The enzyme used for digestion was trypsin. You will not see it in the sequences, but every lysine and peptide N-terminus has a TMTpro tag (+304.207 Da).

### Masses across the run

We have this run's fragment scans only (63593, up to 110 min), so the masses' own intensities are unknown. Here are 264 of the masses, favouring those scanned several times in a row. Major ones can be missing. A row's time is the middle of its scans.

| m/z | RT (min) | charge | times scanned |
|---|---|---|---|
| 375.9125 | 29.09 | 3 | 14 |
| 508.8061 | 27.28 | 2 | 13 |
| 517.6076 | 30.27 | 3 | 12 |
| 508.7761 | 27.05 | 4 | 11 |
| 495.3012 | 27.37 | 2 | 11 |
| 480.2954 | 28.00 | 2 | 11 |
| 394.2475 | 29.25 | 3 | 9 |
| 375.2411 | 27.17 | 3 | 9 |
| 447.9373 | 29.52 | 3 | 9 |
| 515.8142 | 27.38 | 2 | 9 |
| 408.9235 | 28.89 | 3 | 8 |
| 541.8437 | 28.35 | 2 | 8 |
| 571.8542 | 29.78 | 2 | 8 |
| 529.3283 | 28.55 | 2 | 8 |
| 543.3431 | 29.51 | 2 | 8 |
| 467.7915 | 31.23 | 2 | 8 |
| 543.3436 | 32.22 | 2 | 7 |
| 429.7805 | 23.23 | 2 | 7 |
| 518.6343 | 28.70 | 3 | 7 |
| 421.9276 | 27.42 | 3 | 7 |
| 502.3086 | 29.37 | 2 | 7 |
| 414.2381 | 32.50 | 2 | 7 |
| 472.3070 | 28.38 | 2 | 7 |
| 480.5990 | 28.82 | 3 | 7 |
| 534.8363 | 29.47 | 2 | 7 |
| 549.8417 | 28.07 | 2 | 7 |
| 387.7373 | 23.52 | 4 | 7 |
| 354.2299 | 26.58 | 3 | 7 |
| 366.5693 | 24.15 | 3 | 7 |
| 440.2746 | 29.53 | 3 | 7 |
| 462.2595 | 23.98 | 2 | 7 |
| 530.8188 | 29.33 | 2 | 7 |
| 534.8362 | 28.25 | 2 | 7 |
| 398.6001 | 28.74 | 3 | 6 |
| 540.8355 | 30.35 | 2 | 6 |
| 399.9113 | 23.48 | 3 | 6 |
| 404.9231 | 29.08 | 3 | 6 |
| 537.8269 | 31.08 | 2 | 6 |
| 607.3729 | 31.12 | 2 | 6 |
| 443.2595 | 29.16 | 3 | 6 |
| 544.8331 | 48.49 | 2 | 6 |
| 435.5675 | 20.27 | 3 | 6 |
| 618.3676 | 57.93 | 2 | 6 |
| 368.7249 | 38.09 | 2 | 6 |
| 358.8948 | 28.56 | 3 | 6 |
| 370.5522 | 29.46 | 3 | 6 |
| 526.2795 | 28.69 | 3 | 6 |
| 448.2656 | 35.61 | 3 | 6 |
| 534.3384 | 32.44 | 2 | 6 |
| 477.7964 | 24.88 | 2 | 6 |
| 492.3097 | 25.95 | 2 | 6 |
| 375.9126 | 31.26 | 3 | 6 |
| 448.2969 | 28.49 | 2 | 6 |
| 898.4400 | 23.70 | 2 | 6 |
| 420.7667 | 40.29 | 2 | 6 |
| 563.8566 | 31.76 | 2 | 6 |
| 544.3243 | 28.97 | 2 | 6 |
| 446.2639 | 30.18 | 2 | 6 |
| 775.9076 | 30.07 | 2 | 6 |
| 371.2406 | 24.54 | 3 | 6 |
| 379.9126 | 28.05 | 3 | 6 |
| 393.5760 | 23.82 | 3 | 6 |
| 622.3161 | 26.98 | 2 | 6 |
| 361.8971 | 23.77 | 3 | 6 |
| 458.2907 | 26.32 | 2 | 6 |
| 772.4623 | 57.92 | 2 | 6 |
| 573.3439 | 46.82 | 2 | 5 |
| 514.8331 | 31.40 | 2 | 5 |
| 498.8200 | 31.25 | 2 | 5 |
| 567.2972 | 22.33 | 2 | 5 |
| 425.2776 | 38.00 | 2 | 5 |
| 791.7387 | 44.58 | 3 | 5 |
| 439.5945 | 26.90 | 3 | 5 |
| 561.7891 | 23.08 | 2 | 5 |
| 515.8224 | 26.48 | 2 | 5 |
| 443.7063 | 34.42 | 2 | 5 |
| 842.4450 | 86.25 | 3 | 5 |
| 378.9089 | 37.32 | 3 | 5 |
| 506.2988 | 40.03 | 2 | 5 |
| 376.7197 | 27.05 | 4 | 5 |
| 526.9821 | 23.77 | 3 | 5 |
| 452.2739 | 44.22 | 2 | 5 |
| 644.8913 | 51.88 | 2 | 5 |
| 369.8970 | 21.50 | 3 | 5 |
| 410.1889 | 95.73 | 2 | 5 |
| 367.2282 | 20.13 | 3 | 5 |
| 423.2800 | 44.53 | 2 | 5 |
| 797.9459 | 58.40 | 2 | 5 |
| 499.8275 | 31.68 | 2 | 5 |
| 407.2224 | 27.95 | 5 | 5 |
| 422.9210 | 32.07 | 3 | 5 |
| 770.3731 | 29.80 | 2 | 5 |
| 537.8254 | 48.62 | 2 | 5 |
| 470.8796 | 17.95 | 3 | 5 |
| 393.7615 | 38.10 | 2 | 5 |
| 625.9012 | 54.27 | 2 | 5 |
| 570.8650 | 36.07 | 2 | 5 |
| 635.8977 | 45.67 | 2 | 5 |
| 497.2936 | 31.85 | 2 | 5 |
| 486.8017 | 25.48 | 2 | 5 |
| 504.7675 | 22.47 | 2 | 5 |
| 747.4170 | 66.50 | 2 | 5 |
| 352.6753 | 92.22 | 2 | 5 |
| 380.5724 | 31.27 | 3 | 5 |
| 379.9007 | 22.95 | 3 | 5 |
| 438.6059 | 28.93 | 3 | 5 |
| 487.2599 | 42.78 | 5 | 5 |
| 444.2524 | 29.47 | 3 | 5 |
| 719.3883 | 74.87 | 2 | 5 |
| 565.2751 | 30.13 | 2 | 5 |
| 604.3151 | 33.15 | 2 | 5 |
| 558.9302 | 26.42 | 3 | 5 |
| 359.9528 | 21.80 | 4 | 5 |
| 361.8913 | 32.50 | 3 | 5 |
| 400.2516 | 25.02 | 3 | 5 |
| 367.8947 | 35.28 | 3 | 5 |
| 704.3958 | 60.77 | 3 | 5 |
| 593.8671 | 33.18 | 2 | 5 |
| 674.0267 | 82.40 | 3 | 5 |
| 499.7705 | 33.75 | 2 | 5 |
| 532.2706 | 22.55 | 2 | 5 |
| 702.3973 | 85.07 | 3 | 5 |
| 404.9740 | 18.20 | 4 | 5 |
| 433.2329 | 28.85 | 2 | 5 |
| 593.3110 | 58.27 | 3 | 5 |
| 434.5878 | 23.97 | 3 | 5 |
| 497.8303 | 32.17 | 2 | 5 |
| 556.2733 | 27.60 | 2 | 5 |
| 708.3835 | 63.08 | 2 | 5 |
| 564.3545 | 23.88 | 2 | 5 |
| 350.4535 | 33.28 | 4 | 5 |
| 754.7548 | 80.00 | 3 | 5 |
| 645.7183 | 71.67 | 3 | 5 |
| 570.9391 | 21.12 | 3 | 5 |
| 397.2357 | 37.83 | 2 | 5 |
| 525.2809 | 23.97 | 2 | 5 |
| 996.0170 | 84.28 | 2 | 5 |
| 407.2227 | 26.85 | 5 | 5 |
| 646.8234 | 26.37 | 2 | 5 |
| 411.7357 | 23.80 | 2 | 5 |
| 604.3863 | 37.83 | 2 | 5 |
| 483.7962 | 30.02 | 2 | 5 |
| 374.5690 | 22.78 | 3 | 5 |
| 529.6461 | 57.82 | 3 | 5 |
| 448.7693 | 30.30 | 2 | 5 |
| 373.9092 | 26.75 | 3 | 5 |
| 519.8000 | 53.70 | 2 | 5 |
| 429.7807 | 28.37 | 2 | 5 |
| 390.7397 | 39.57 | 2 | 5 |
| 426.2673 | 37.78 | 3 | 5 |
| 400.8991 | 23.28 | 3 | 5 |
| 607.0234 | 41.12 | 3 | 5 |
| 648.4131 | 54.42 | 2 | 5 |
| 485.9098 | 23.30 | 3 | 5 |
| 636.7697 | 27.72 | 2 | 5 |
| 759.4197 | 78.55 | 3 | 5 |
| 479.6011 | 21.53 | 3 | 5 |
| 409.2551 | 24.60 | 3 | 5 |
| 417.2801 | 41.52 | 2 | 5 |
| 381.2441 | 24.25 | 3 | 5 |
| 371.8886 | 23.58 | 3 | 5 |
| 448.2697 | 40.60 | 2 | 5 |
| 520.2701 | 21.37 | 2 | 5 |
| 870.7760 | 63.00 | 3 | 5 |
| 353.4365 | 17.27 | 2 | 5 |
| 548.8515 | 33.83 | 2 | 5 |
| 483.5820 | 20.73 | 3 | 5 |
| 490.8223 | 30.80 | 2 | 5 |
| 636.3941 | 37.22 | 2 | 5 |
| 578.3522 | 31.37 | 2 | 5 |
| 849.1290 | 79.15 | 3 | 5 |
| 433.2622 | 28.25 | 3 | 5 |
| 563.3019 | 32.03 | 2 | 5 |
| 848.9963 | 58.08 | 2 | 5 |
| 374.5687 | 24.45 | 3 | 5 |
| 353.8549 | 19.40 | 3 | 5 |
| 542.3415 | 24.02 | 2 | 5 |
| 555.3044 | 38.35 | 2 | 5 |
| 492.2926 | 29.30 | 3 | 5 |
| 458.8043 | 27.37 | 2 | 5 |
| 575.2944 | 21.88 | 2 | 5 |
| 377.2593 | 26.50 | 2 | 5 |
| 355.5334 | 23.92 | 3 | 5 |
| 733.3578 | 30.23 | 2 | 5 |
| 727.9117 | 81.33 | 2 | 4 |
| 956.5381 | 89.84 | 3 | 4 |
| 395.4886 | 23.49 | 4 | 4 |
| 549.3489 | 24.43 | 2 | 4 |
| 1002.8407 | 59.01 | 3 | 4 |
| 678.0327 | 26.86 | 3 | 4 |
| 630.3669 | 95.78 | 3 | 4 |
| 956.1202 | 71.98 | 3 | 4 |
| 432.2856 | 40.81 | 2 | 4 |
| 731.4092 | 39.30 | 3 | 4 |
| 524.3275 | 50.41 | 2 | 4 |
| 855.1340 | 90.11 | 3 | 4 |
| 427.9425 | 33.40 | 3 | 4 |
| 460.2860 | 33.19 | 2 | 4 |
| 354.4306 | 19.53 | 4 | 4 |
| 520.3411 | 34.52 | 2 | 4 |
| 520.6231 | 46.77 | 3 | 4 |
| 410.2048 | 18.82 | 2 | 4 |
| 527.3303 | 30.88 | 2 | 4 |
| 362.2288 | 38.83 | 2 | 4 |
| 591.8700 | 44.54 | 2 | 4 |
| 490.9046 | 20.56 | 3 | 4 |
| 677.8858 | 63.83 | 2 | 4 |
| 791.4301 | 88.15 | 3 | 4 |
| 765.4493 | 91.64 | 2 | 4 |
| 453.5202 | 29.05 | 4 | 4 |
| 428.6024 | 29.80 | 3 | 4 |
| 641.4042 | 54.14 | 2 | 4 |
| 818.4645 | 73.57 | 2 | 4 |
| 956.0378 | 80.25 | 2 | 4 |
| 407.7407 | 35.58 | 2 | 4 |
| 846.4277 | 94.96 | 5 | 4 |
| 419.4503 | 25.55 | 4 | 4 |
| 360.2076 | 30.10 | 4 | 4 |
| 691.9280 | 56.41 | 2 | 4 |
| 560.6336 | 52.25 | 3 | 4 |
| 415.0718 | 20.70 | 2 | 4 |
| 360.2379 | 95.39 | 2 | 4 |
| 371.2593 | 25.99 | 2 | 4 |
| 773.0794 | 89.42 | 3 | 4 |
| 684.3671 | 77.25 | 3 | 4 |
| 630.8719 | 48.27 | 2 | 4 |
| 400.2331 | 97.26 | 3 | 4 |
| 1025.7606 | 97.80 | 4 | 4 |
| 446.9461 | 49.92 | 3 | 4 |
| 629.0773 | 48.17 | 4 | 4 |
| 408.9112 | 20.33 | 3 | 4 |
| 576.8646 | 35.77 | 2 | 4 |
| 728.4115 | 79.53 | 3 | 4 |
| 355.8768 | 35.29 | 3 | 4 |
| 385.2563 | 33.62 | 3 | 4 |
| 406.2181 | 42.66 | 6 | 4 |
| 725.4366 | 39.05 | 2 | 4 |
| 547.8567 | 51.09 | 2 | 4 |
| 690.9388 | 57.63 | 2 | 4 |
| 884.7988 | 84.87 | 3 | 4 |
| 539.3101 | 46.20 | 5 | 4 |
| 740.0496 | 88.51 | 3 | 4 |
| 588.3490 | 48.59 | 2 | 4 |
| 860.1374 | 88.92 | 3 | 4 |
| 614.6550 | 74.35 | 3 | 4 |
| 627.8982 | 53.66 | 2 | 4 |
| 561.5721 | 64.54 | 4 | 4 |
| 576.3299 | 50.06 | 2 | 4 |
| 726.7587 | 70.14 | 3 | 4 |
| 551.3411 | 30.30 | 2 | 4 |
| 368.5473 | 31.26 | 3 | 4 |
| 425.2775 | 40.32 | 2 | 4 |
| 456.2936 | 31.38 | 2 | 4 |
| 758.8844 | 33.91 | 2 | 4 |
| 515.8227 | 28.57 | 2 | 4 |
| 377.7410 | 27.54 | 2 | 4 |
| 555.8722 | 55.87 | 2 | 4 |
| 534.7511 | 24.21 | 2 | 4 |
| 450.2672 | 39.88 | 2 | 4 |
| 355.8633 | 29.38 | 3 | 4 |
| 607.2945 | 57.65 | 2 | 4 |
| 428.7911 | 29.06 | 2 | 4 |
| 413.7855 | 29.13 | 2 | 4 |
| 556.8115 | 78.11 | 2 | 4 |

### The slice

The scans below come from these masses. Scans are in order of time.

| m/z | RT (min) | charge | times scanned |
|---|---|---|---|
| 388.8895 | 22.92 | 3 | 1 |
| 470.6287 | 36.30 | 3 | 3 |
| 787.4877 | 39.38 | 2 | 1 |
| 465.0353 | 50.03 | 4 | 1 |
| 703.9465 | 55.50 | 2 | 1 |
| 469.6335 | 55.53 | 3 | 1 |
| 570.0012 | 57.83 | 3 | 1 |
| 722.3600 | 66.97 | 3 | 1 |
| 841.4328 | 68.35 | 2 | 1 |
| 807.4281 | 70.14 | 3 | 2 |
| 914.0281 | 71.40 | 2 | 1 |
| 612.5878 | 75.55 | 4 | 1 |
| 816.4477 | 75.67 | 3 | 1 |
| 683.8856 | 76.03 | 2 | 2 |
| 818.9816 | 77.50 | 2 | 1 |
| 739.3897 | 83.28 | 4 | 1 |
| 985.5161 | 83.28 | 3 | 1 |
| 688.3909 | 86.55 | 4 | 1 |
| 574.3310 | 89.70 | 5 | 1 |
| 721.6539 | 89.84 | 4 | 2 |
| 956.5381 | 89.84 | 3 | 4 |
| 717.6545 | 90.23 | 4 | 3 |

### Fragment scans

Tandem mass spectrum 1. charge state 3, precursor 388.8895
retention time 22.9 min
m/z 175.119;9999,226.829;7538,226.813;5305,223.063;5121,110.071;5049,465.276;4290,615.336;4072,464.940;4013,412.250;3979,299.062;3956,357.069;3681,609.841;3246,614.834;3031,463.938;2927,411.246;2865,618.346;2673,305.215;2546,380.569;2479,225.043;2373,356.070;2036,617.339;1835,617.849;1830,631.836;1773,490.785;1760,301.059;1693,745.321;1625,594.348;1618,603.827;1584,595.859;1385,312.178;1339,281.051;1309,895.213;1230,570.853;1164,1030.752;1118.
Annotated peaks: -
Best match: unassigned

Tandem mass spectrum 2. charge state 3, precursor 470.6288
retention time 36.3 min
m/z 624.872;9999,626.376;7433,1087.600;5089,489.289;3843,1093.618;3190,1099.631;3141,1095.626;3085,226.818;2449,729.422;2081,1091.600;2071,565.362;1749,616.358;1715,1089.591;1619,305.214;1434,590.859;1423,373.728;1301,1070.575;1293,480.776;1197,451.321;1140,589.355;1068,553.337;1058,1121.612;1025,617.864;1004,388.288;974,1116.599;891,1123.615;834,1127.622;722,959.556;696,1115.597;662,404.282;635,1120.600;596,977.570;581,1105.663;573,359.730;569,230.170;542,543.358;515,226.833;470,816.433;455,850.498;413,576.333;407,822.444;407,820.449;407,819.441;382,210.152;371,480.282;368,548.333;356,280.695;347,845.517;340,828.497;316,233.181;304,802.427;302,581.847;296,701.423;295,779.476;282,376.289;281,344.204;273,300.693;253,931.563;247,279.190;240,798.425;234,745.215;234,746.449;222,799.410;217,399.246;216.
Annotated peaks: b2(2+) at 280.695 | b3-NH3(2+) at 300.693 | tag ion at 305.214 | b4(2+) at 373.728 | a1 at 376.289 | b1 at 404.282 | y1 at 451.321 | b6(2+) at 480.282 | b2-NH3 at 543.358 | y2-NH3 at 548.333 | y2 at 565.362 | b4-NH3 at 729.422 | b4 at 746.449 | b5-NH3 at 828.497 | b5 at 845.517 | y5 at 850.498 | a6 at 931.563 | b6 at 959.556
Best match: VRGEVNK (0.90)

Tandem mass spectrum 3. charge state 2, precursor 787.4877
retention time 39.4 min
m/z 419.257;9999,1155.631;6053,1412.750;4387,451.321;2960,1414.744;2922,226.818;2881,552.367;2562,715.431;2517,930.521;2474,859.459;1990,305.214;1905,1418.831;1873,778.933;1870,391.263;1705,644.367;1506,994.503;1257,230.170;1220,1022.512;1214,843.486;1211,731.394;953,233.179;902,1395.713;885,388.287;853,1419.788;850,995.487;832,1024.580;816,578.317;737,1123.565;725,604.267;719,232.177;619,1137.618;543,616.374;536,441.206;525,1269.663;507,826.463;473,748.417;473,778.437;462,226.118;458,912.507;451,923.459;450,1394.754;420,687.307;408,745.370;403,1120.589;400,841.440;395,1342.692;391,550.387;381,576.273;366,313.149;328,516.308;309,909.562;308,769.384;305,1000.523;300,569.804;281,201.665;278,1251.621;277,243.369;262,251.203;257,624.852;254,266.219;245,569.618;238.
Annotated peaks: -
Best match: not identified
Part of the spectrum fits: NPQSQYTK/2 at m/z 787.44, with y1 at 451.321 | b2 at 516.308 | y2 at 552.367 | b3 at 644.367 | y3 at 715.431 | y4 at 843.486 | b5 at 859.459 | y5 at 930.521 | b7 at 1123.565 | y7 at 1155.631

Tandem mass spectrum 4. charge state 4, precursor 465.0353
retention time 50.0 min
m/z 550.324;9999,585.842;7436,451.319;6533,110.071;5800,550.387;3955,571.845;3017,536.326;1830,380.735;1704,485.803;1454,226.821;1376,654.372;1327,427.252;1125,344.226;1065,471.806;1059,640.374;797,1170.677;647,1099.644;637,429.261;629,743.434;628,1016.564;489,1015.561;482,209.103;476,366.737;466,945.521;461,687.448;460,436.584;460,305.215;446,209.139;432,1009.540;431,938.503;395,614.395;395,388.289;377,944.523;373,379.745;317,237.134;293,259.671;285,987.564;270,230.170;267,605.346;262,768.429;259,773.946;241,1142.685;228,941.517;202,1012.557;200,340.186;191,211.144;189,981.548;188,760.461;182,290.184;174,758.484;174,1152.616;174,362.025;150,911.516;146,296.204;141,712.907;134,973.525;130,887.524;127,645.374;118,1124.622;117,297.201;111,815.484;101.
Annotated peaks: imm H at 110.071 | internal-AH at 209.103 | internal-HV-CO at 209.139 | internal-PI at 211.144 | internal-HV at 237.134 | b2(2+) at 259.671 | tag ion at 305.215 | internal-LEP at 340.186 | y3(2+) at 344.226 | y4(2+) at 379.745 | b4(2+) at 380.735 | b5(2+) at 429.261 | b9(3+) at 436.584 | y1 at 451.319 | b6(2+) at 485.803 | b7(2+) at 550.324 | y2 at 550.387 | b8(2+) at 585.842 | y8-NH3(2+) at 605.346 | b3-NH3 at 614.395 | b9(2+) at 654.372 | y3 at 687.448 | b4-NH3 at 743.434 | y4 at 758.484 | b4 at 760.461 | y5 at 887.524 | b7 at 1099.644 | a8 at 1142.685 | b8 at 1170.677
Best match: GRLEPIEAHVK (0.99)

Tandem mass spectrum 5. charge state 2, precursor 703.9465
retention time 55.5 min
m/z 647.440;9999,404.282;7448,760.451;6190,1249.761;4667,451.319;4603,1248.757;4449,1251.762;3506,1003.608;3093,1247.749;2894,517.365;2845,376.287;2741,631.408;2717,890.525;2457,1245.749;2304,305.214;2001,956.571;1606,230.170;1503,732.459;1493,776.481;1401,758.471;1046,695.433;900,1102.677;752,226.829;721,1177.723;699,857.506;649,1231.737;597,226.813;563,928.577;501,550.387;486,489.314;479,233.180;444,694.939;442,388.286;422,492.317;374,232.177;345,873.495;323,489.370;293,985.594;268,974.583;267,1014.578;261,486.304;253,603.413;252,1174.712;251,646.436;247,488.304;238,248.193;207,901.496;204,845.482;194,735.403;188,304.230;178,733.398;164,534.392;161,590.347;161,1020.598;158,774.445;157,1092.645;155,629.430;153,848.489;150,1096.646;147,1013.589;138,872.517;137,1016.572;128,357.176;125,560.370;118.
Annotated peaks: tag ion at 305.214 | internal-INE at 357.176 | a1 at 376.287 | b1 at 404.282 | y1 at 451.319 | a2 at 489.370 | b2 at 517.365 | y2 at 550.387 | a3 at 603.413 | y3-H2O at 629.430 | b3 at 631.408 | y3 at 647.440 | precursor-H2O(2+) at 694.939 | precursor-NH3(2+) at 695.433 | a4 at 732.459 | y4-H2O at 758.471 | b4 at 760.451 | y4 at 776.481 | b5 at 857.506 | y5-H2O at 872.517 | y5-NH3 at 873.495 | y5 at 890.525 | a6 at 928.577 | b6 at 956.571 | y6-H2O at 985.594 | y6 at 1003.608
Best match: VINEPVK (0.99)

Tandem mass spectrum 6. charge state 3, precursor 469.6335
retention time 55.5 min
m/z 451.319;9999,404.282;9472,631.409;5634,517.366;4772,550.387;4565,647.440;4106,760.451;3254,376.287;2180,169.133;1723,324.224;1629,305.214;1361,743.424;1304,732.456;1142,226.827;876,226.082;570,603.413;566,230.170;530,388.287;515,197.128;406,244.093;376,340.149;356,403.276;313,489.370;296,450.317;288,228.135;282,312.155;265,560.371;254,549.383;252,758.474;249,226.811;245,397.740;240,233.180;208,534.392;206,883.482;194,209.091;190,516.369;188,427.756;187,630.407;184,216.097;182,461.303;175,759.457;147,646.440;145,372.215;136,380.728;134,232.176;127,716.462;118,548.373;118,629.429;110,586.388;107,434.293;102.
Same neutral mass as scan 5, in a different charge state and at about the same time. Recurring here: scan 5's b1, b2, b3, b4, y1, y2 and y3.
Annotated peaks: internal-PV-CO at 169.133 | internal-PV at 197.128 | internal-NE-CO at 216.097 | internal-NE-H2O at 226.082 | internal-IN at 228.135 | internal-NE at 244.093 | tag ion at 305.214 | y3(2+) at 324.224 | a1 at 376.287 | b1 at 404.282 | y1-NH3 at 434.293 | y1 at 451.319 | a2 at 489.370 | b2 at 517.366 | y2 at 550.387 | a3 at 603.413 | y3-H2O at 629.429 | y3-NH3 at 630.407 | b3 at 631.409 | y3 at 647.440 | a4 at 732.456 | b4-NH3 at 743.424 | y4-H2O at 758.474 | y4-NH3 at 759.457 | b4 at 760.451
Best match: VINEPVK (0.99)

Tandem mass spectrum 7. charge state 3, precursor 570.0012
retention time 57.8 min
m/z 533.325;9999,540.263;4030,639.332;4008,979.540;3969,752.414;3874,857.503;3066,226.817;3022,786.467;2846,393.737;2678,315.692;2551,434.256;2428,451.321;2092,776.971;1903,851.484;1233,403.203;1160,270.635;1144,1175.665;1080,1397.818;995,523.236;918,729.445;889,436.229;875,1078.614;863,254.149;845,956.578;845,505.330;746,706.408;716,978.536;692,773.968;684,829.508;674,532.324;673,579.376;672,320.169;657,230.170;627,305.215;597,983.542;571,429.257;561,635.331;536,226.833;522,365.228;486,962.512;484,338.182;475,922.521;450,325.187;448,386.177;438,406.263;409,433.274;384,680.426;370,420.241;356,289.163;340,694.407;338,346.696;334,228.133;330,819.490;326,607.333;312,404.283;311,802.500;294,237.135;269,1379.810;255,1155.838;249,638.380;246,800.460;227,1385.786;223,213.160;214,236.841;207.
Annotated peaks: internal-VL at 213.160 | internal-VGA at 228.133 | internal-VH at 237.135 | internal-PVG at 254.149 | y4(2+) at 270.635 | y2 at 289.163 | tag ion at 305.215 | y5(2+) at 320.169 | internal-PVGA at 325.187 | y3-NH3 at 386.177 | y3 at 403.203 | a1 at 406.263 | b1 at 434.256 | a2 at 505.330 | y4-NH3 at 523.236 | b2 at 533.325 | y4 at 540.263 | y5 at 639.332 | b4 at 729.445 | y6 at 752.414 | b5 at 786.467 | a6 at 829.508 | y7 at 851.484 | b6 at 857.503 | y8 at 922.521 | b7 at 956.578 | y9-NH3 at 962.512 | y9 at 979.540 | y10 at 1078.614 | y11 at 1175.665
Best match: EVPVGAVLVHNNR (0.99)

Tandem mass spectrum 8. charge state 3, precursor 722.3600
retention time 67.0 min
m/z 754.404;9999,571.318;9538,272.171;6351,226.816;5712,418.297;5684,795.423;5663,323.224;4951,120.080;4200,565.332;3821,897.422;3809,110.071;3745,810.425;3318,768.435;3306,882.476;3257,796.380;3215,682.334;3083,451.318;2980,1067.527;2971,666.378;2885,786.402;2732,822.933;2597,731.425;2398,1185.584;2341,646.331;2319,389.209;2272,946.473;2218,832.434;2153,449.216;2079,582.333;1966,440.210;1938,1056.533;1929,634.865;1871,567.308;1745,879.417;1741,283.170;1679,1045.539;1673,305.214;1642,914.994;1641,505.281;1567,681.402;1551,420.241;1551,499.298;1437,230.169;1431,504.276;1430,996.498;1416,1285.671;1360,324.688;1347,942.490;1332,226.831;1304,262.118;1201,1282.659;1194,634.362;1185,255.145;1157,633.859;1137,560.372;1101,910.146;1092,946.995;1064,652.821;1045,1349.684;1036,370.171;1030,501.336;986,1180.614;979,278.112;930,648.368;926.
Annotated peaks: imm F at 120.080 | y2-NH3 at 255.145 | y2 at 272.171 | tag ion at 305.214 | b1 at 418.297 | y4 at 499.298 | b2-CH4SO at 501.336 | b2 at 565.332 | y5-CH4SO at 582.333 | y5 at 646.331 | b3-H2O at 648.368 | b3 at 666.378 | y6-CH4SO at 681.402 | b4-CH4SO at 731.425 | y7-CH4SO at 768.435 | b4 at 795.423 | y7 at 832.434 | y8-CH4SO at 882.476 | b5 at 942.490 | y8 at 946.473 | y9-CH4SO at 1045.539 | b6 at 1056.533
Best match: LM[+15.9949]TEFNYNSVM[+15.9949]QVPR (0.99)

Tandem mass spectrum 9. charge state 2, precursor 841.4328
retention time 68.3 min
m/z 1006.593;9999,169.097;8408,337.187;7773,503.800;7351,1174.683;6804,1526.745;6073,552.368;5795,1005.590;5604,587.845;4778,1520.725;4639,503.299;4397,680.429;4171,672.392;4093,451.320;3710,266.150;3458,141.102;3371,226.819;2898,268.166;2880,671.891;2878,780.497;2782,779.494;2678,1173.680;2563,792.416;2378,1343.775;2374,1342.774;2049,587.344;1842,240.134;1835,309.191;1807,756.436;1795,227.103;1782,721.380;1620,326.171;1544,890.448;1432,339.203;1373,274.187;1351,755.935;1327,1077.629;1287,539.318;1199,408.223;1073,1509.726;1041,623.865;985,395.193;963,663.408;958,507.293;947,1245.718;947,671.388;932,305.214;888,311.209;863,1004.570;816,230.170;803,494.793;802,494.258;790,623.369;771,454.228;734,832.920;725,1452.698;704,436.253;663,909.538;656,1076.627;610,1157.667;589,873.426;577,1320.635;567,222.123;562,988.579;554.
Annotated peaks: y2 at 274.187 | tag ion at 305.214 | b5 at 721.380 | b6 at 792.416 | precursor-NH3(2+) at 832.920 | y7-NH3 at 873.426 | y7 at 890.448 | y12 at 1320.635
Best match: GSGTNAPWGFEVR (0.90)

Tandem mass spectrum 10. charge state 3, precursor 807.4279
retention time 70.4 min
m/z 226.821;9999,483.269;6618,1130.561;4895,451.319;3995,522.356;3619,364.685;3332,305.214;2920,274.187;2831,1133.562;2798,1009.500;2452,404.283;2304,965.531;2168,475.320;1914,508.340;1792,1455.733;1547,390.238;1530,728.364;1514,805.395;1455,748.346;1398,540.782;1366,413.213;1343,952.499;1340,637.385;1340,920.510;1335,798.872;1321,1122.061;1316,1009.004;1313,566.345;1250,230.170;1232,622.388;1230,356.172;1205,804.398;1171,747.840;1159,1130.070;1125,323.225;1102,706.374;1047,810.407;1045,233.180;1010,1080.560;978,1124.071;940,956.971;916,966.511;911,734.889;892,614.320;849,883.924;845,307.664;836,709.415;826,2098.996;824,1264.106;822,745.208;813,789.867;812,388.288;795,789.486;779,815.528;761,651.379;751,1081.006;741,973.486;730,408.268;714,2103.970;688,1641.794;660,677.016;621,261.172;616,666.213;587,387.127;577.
Annotated peaks: tag ion at 305.214 | y4(2+) at 390.238 | b1 at 404.283 | y1 at 451.319 | b2 at 475.320 | y6(2+) at 483.269 | y2 at 508.340 | y7(2+) at 540.782 | b3 at 622.388 | b4 at 709.415 | y10(2+) at 734.889 | b7 at 952.499 | b15(2+) at 956.971 | y6 at 965.531 | y15(2+) at 973.486 | y16(2+) at 1009.004 | y16(2+) 13C at 1009.500 | y7 at 1080.560 | b11 at 1455.733 | b13 at 1641.794
Best match: VAFSGGEFQLN[+0.9840]ADRDGK (0.99)

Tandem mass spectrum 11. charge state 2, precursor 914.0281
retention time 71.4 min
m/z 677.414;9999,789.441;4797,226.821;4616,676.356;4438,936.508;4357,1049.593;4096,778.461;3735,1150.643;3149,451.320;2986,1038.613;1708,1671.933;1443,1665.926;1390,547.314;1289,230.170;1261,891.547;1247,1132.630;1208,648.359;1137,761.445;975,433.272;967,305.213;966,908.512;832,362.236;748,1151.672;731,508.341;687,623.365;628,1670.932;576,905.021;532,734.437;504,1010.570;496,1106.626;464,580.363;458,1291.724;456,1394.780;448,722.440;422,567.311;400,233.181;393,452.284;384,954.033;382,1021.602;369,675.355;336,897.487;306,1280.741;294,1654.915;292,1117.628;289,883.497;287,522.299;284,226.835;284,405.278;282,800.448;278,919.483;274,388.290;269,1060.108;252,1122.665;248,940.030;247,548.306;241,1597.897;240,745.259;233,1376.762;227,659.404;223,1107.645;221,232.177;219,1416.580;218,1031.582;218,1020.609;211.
Annotated peaks: tag ion at 305.213 | b1 at 362.236 | a2 at 405.278 | b2 at 433.272 | y1 at 451.320 | b3 at 547.314 | y2 at 580.363 | a4 at 648.359 | y3-H2O at 659.404 | b4 at 676.356 | y3 at 677.414 | a5 at 761.445 | y4 at 778.461 | b5 at 789.441 | y5 at 891.547 | precursor-H2O(2+) at 905.021 | a6 at 908.512 | b6-NH3 at 919.483 | b6 at 936.508 | y6-H2O at 1020.609 | a7 at 1021.602 | b7-H2O at 1031.582 | y6 at 1038.613 | b7 at 1049.593 | b8-H2O at 1132.630 | b8 at 1150.643 | y8 at 1280.741 | y9 at 1394.780
Best match: GANEIFLTPEK (0.99)

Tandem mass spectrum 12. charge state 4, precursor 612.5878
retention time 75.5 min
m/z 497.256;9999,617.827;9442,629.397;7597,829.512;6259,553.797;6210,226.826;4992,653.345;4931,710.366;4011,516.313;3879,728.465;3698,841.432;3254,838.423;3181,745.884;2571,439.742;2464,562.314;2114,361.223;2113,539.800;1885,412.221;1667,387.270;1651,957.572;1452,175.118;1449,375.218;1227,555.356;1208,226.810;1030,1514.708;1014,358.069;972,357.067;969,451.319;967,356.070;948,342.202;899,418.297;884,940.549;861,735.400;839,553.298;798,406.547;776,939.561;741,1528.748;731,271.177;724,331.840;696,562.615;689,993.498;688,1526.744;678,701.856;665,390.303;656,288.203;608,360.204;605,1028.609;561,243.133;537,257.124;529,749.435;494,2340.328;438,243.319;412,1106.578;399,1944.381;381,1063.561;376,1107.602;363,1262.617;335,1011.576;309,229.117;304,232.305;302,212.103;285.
Annotated peaks: y1 at 175.118 | internal-DL at 229.117 | internal-LE at 243.133 | internal-ANA at 257.124 | y2-NH3 at 271.177 | y2 at 288.203 | b6(3+) at 331.840 | internal-VLE at 342.202 | b4(2+) at 375.218 | y3 at 387.270 | a1 at 390.303 | b8(3+) at 412.221 | b1 at 418.297 | b5(2+) at 439.742 | b6(2+) at 497.256 | y4 at 516.313 | b7(2+) at 553.797 | b2 at 555.356 | b8(2+) at 617.827 | y5 at 629.397 | b9(2+) at 653.345 | b10-NH3(2+) at 701.856 | b10(2+) at 710.366 | y6 at 728.465 | b11(2+) at 745.884 | b4 at 749.435 | y7 at 829.512 | y15-NH3(2+) at 841.432 | y8-H2O at 939.561 | y8-NH3 at 940.549 | y8 at 957.572 | b6 at 993.498 | y9-NH3 at 1011.576 | y9 at 1028.609 | b7 at 1106.578
Best match: LHGHEDLQANAQTVLEVLR (0.99)

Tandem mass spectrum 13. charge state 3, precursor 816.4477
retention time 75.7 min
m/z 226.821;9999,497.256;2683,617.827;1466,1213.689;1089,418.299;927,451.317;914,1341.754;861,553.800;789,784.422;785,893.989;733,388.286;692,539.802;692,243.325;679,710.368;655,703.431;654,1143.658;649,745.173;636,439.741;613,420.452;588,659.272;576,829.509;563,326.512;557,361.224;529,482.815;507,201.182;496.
Same neutral mass as scan 12, at another charge and at about the same time. Recurring here: scan 12's b1, b5(2+), b6(2+), b7(2+), b8(2+), b10(2+) and y7.
Annotated peaks: b1 at 418.299 | b5(2+) at 439.741 | b6(2+) at 497.256 | b7(2+) at 553.800 | b8(2+) at 617.827 | b10(2+) at 710.368 | y7 at 829.509 | y11 at 1213.689 | y12 at 1341.754
Best match: LHGHEDLQANAQTVLEVLR (0.90)

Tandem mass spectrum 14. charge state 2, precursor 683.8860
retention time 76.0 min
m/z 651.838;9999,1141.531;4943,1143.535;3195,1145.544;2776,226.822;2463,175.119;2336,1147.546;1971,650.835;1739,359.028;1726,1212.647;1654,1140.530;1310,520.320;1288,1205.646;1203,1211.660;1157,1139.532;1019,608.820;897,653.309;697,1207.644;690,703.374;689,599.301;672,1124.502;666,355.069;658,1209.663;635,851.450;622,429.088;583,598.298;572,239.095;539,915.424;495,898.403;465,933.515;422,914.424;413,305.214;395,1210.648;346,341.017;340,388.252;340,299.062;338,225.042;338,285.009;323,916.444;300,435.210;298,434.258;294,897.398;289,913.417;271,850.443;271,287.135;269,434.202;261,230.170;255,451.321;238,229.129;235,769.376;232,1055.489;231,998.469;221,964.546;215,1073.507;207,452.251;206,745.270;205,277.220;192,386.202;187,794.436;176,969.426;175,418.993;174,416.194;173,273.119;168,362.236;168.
Annotated peaks: y1 at 175.119 | y2-NH3 at 273.119 | tag ion at 305.214 | y3-NH3 at 386.202 | b1 at 434.258 | b4 at 794.436 | b5 at 851.450 | y8 at 933.515 | b6 at 964.546
Best match: ENFVGLLDR (0.90)

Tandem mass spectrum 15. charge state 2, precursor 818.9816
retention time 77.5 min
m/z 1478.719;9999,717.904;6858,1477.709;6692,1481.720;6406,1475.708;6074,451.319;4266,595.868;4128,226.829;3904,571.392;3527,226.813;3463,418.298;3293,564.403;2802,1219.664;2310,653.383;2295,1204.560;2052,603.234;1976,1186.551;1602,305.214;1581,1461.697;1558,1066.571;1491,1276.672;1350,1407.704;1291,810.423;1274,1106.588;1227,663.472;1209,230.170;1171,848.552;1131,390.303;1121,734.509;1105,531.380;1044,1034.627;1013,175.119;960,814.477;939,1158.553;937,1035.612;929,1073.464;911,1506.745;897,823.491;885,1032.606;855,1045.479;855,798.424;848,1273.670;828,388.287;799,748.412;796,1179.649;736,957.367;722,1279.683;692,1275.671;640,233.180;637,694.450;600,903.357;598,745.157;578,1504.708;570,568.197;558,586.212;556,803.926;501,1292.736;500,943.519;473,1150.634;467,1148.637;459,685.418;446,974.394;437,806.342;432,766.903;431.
Annotated peaks: y1 at 175.119 | tag ion at 305.214 | a1 at 390.303 | b1 at 418.298 | b2 at 531.380 | y5 at 571.392 | b3 at 694.450 | y7 at 814.477 | b4 at 823.491 | y8 at 943.519 | b6 at 1066.571 | y9 at 1106.588 | b7 at 1179.649 | y10 at 1219.664 | b8 at 1292.736
Best match: IIYEQDLIVAR (0.99)

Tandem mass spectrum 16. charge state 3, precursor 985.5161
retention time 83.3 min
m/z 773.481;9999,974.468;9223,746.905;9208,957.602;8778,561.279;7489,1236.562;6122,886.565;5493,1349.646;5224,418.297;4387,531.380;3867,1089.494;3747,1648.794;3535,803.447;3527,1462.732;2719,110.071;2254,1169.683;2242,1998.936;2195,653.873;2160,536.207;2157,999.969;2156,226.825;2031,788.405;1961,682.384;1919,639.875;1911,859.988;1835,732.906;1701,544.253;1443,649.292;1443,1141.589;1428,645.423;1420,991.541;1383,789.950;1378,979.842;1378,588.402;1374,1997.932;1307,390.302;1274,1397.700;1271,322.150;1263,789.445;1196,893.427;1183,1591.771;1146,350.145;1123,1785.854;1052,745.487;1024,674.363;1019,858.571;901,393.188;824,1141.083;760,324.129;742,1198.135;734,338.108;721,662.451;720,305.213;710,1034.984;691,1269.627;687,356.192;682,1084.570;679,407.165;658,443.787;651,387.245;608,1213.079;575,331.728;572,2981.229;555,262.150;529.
Annotated peaks: imm H at 110.071 | y2 at 262.150 | tag ion at 305.213 | internal-HGE at 324.129 | internal-PDH at 350.145 | internal-IGGQ at 356.192 | a1 at 390.302 | y3 at 393.188 | internal-PDHG at 407.165 | b1 at 418.297 | b2 at 531.380 | internal-PDHGE at 536.207 | y5-NH3 at 544.253 | y5 at 561.279 | b3 at 588.402 | b4 at 645.423 | internal-PDHGEI at 649.292 | b10(2+) at 653.873 | y6 at 674.363 | b11(2+) at 682.384 | a5 at 745.487 | b12(2+) at 746.905 | b5 at 773.481 | y7 at 788.405 | b13(2+) at 803.447 | a6 at 858.571 | b14(2+) at 859.988 | b6 at 886.565 | y16(2+) at 893.427 | b7 at 957.602 | y9 at 974.468 | precursor-NH3(3+) at 979.842 | y19(2+) at 1034.984 | y10 at 1089.494 | b19(2+) at 1141.083 | b19(2+) 13C at 1141.589 | b9 at 1169.683 | y11 at 1236.562 | y12 at 1349.646 | y13 at 1462.732 | y14 at 1591.771 | y15 at 1648.794 | y16 at 1785.854 | y18 at 1997.932 | y18 13C at 1998.936
Best match: LIGGQIAPDHGEILFDGENIPAMSR (0.99)

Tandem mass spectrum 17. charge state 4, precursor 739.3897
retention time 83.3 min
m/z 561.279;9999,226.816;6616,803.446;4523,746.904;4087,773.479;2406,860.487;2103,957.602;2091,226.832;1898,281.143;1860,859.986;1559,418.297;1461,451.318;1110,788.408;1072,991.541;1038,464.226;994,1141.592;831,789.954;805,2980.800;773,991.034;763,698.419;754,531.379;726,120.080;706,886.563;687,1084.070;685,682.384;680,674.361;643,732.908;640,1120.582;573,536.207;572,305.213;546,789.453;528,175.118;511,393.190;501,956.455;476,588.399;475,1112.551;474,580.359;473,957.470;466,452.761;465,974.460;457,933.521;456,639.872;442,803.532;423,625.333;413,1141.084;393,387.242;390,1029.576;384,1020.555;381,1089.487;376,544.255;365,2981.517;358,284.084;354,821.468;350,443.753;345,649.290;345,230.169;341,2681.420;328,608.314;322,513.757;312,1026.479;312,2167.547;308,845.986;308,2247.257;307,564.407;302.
Same neutral mass as scan 16, at another charge and at about the same time. The peaks in common include that scan's b14(2+), b19(2+), y3, y5, y6, y7, y9 and y10.
Annotated peaks: imm F at 120.080 | y1 at 175.118 | y5(2+) at 281.143 | tag ion at 305.213 | y3 at 393.190 | b1 at 418.297 | y4 at 464.226 | b2 at 531.379 | internal-PDHGE at 536.207 | y5-NH3 at 544.255 | y5 at 561.279 | b3 at 588.399 | internal-PDHGEI at 649.290 | y6 at 674.361 | b11(2+) at 682.384 | b12(2+) at 746.904 | b5 at 773.479 | y7 at 788.408 | b13(2+) at 803.446 | b14(2+) at 859.986 | b14(2+) 13C at 860.487 | b6 at 886.563 | b15(2+) at 933.521 | y9-H2O at 956.455 | b7 at 957.602 | y9 at 974.460 | b16(2+) at 991.034 | b16(2+) 13C at 991.541 | y19-NH3(2+) at 1026.479 | b18(2+) at 1084.070 | y10 at 1089.487 | b19(2+) at 1141.084 | b19(2+) 13C at 1141.592
Best match: LIGGQIAPDHGEILFDGENIPAMSR (0.99)

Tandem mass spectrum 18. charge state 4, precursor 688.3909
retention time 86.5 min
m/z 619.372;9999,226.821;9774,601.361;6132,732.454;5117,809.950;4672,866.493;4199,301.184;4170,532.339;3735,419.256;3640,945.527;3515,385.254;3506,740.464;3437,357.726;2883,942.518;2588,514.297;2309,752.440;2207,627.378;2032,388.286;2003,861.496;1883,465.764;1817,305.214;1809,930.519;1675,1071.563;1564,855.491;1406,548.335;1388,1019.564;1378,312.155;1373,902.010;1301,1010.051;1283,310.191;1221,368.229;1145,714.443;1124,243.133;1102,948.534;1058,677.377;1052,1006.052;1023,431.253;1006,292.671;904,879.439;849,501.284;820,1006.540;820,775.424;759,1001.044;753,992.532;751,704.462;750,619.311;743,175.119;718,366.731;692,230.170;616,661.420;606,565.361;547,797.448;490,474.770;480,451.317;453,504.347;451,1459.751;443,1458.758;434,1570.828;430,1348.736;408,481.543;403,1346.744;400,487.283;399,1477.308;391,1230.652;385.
Annotated peaks: y1 at 175.119 | internal-LE at 243.133 | tag ion at 305.214 | y3-NH3 at 368.229 | y3 at 385.254 | b1 at 419.256 | a2 at 504.347 | y4 at 514.297 | b2 at 532.339 | internal-DK at 548.335 | b3-H2O at 601.361 | b3 at 619.372 | y5 at 627.378 | internal-IDK at 661.420 | internal-DKE at 677.377 | a4 at 704.462 | b4-H2O at 714.443 | b4 at 732.454 | y6 at 740.464 | y10(2+) at 752.440 | y11(2+) at 809.950 | y7 at 855.491 | b5 at 861.496 | y12(2+) at 866.493 | y13(2+) at 902.010 | b6-H2O at 930.519 | y8 at 942.518 | y14(2+) at 945.527 | b6 at 948.534 | y15-H2O(2+) at 1001.044 | b13(2+) at 1006.052 | y15(2+) at 1010.051 | b7 at 1019.564 | y9 at 1071.563 | b9-NH3 at 1230.652
Best match: NLSLESAIDKESDLLEPLR (0.99)

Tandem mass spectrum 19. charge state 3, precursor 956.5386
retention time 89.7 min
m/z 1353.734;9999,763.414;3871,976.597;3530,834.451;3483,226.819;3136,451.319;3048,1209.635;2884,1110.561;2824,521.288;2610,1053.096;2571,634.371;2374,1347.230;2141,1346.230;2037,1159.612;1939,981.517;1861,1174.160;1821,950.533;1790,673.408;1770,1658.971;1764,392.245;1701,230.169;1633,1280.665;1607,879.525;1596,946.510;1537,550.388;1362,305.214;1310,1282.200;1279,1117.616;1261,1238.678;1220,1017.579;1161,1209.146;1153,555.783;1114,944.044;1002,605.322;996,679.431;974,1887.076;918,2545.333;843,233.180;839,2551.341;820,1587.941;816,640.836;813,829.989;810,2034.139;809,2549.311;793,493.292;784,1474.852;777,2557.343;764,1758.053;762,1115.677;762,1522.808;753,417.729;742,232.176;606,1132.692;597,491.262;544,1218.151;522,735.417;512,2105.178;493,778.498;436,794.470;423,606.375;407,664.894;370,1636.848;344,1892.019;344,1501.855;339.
Annotated peaks: tag ion at 305.214 | b1 at 392.245 | y1 at 451.319 | a2 at 493.292 | b2 at 521.288 | y2 at 550.388 | a3 at 606.375 | b3 at 634.371 | y9-NH3(2+) at 664.894 | y9(2+) at 673.408 | y3 at 679.431 | a4 at 735.417 | b4 at 763.414 | y4 at 778.498 | y11(2+) at 794.470 | y12(2+) at 829.989 | b5 at 834.451 | y13(2+) at 879.525 | y14(2+) at 944.044 | b14(2+) at 946.510 | precursor-H2O(3+) at 950.533 | y6 at 976.597 | b6 at 981.517 | y15(2+) at 1017.579 | y16(2+) at 1053.096 | b7 at 1110.561 | y7-NH3 at 1115.677 | y17(2+) at 1117.616 | y7 at 1132.692 | b18(2+) at 1159.612 | y18(2+) at 1174.160 | b19(2+) at 1209.146 | b8 at 1209.635 | y19(2+) at 1238.678 | b9 at 1280.665 | y10 at 1474.852 | y11 at 1587.941 | b12 at 1636.848 | y12 at 1658.971 | y13 at 1758.053 | y14 at 1887.076 | b14 at 1892.019 | y15 at 2034.139 | y16 at 2105.178
Best match: SELEAFEVALENVRPTVEVK (0.99)

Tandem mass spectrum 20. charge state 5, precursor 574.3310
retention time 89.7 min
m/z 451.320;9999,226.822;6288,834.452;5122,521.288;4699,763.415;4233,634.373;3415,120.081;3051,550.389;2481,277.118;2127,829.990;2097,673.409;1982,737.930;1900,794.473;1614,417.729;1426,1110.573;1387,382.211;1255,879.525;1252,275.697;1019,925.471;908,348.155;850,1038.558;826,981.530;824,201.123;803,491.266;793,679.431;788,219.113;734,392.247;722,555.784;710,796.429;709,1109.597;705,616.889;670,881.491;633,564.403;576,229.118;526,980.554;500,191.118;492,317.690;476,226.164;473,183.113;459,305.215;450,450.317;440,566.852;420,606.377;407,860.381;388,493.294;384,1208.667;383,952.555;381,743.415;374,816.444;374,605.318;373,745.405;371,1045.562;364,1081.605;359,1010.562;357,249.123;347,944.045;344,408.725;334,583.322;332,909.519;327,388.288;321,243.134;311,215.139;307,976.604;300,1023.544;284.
Same neutral mass as scan 19, in a different charge state and at about the same time. Shared peaks include that scan's y2, y3, y6, y9(2+), y11(2+), y12(2+), y13(2+) and y14(2+).
Annotated peaks: imm F at 120.081 | internal-TV-H2O at 183.113 | internal-AF-CO at 191.118 | internal-TV at 201.123 | internal-EL-CO at 215.139 | internal-AF at 219.113 | y1(2+) at 226.164 | internal-EV at 229.118 | internal-EL at 243.134 | internal-FE-CO at 249.123 | y2(2+) at 275.697 | internal-FE at 277.118 | tag ion at 305.215 | internal-EAF at 348.155 | b1 at 392.247 | y1 at 451.320 | a2 at 493.294 | b2 at 521.288 | y2 at 550.389 | y7(2+) at 566.852 | a3 at 606.377 | b3 at 634.373 | y9(2+) at 673.409 | y3 at 679.431 | y10(2+) at 737.930 | b4 at 763.415 | y11(2+) at 794.473 | b5-H2O at 816.444 | y12(2+) at 829.990 | b5 at 834.452 | y13(2+) at 879.525 | y14(2+) at 944.045 | y6 at 976.604 | b6 at 981.530 | b16(2+) at 1045.562 | b7 at 1110.573
Best match: SELEAFEVALENVRPTVEVK (0.90)

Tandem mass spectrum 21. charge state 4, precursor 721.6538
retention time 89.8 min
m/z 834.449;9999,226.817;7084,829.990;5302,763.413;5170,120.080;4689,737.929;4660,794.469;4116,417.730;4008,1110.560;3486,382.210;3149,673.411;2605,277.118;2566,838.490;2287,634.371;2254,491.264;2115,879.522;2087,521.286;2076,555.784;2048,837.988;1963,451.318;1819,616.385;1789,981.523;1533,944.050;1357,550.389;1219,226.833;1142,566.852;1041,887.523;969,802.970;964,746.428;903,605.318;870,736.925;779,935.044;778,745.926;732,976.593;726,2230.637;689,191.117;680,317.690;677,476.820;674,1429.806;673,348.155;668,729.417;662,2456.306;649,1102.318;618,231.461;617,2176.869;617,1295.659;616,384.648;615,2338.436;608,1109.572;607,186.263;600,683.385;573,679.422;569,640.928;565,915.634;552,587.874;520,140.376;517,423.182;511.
Annotated peaks: -
Best match: unassigned

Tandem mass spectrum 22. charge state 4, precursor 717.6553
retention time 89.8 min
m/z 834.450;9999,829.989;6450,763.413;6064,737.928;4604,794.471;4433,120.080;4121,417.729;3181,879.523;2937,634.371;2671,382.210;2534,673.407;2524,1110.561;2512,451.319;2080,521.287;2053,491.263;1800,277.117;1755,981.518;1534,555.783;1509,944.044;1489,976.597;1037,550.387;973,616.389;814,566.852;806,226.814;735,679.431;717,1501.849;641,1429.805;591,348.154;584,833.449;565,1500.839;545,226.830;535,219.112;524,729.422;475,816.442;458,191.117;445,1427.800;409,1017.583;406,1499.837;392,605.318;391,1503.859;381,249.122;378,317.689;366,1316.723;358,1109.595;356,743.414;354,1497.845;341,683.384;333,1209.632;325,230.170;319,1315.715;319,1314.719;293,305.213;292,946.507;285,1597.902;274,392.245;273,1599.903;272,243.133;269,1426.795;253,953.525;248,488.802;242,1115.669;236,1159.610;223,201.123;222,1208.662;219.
The same neutral mass as scan 19, at another charge and at about the same time. Recurring here: scan 19's y3, y6, y9(2+), y11(2+), y12(2+), y13(2+), y14(2+) and y15(2+).
Annotated peaks: imm F at 120.080 | internal-AF-CO at 191.117 | internal-TV at 201.123 | internal-AF at 219.112 | internal-EL at 243.133 | internal-FE-CO at 249.122 | internal-FE at 277.117 | tag ion at 305.213 | internal-EAF at 348.154 | b1 at 392.245 | y1 at 451.319 | y6(2+) at 488.802 | b2 at 521.287 | y2 at 550.387 | y7(2+) at 566.852 | y8(2+) at 616.389 | b3 at 634.371 | y9(2+) at 673.407 | y3 at 679.431 | y10-NH3(2+) at 729.422 | y10(2+) at 737.928 | b4 at 763.413 | y11(2+) at 794.471 | b5-H2O at 816.442 | y12(2+) at 829.989 | b5 at 834.450 | y13(2+) at 879.523 | y14(2+) at 944.044 | b14(2+) at 946.507 | a6 at 953.525 | y6 at 976.597 | b6 at 981.518 | y15(2+) at 1017.583 | b7 at 1110.561 | y7-NH3 at 1115.669 | b18(2+) at 1159.610 | b8 at 1209.632
Best match: SELEAFEVALENVRPTVEVK (0.99)

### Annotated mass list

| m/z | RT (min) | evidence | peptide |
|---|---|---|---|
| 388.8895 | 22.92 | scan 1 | unassigned |
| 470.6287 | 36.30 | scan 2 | VRGEVNK |
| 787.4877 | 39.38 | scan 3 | unassigned |
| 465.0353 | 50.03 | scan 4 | GRLEPIEAHVK |
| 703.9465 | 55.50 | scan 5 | VINEPVK |
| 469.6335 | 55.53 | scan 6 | VINEPVK |
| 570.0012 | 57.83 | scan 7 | EVPVGAVLVHNNR |
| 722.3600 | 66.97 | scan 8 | LM[+15.9949]TEFNYNSVM[+15.9949]QVPR |
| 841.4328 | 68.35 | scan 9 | GSGTNAPWGFEVR |
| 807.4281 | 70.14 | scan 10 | VAFSGGEFQLN[+0.9840]ADRDGK |
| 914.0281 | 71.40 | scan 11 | GANEIFLTPEK |
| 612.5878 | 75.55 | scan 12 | LHGHEDLQANAQTVLEVLR |
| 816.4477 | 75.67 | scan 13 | LHGHEDLQANAQTVLEVLR |
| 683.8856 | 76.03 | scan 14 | ENFVGLLDR |
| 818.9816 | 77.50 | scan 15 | IIYEQDLIVAR |
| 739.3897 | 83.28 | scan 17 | LIGGQIAPDHGEILFDGENIPAMSR |
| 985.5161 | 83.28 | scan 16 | LIGGQIAPDHGEILFDGENIPAMSR |
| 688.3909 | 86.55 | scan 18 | NLSLESAIDKESDLLEPLR |
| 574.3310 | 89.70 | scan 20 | SELEAFEVALENVRPTVEVK |
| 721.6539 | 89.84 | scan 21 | unassigned |
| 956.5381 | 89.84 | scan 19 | SELEAFEVALENVRPTVEVK |
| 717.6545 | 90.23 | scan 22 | SELEAFEVALENVRPTVEVK |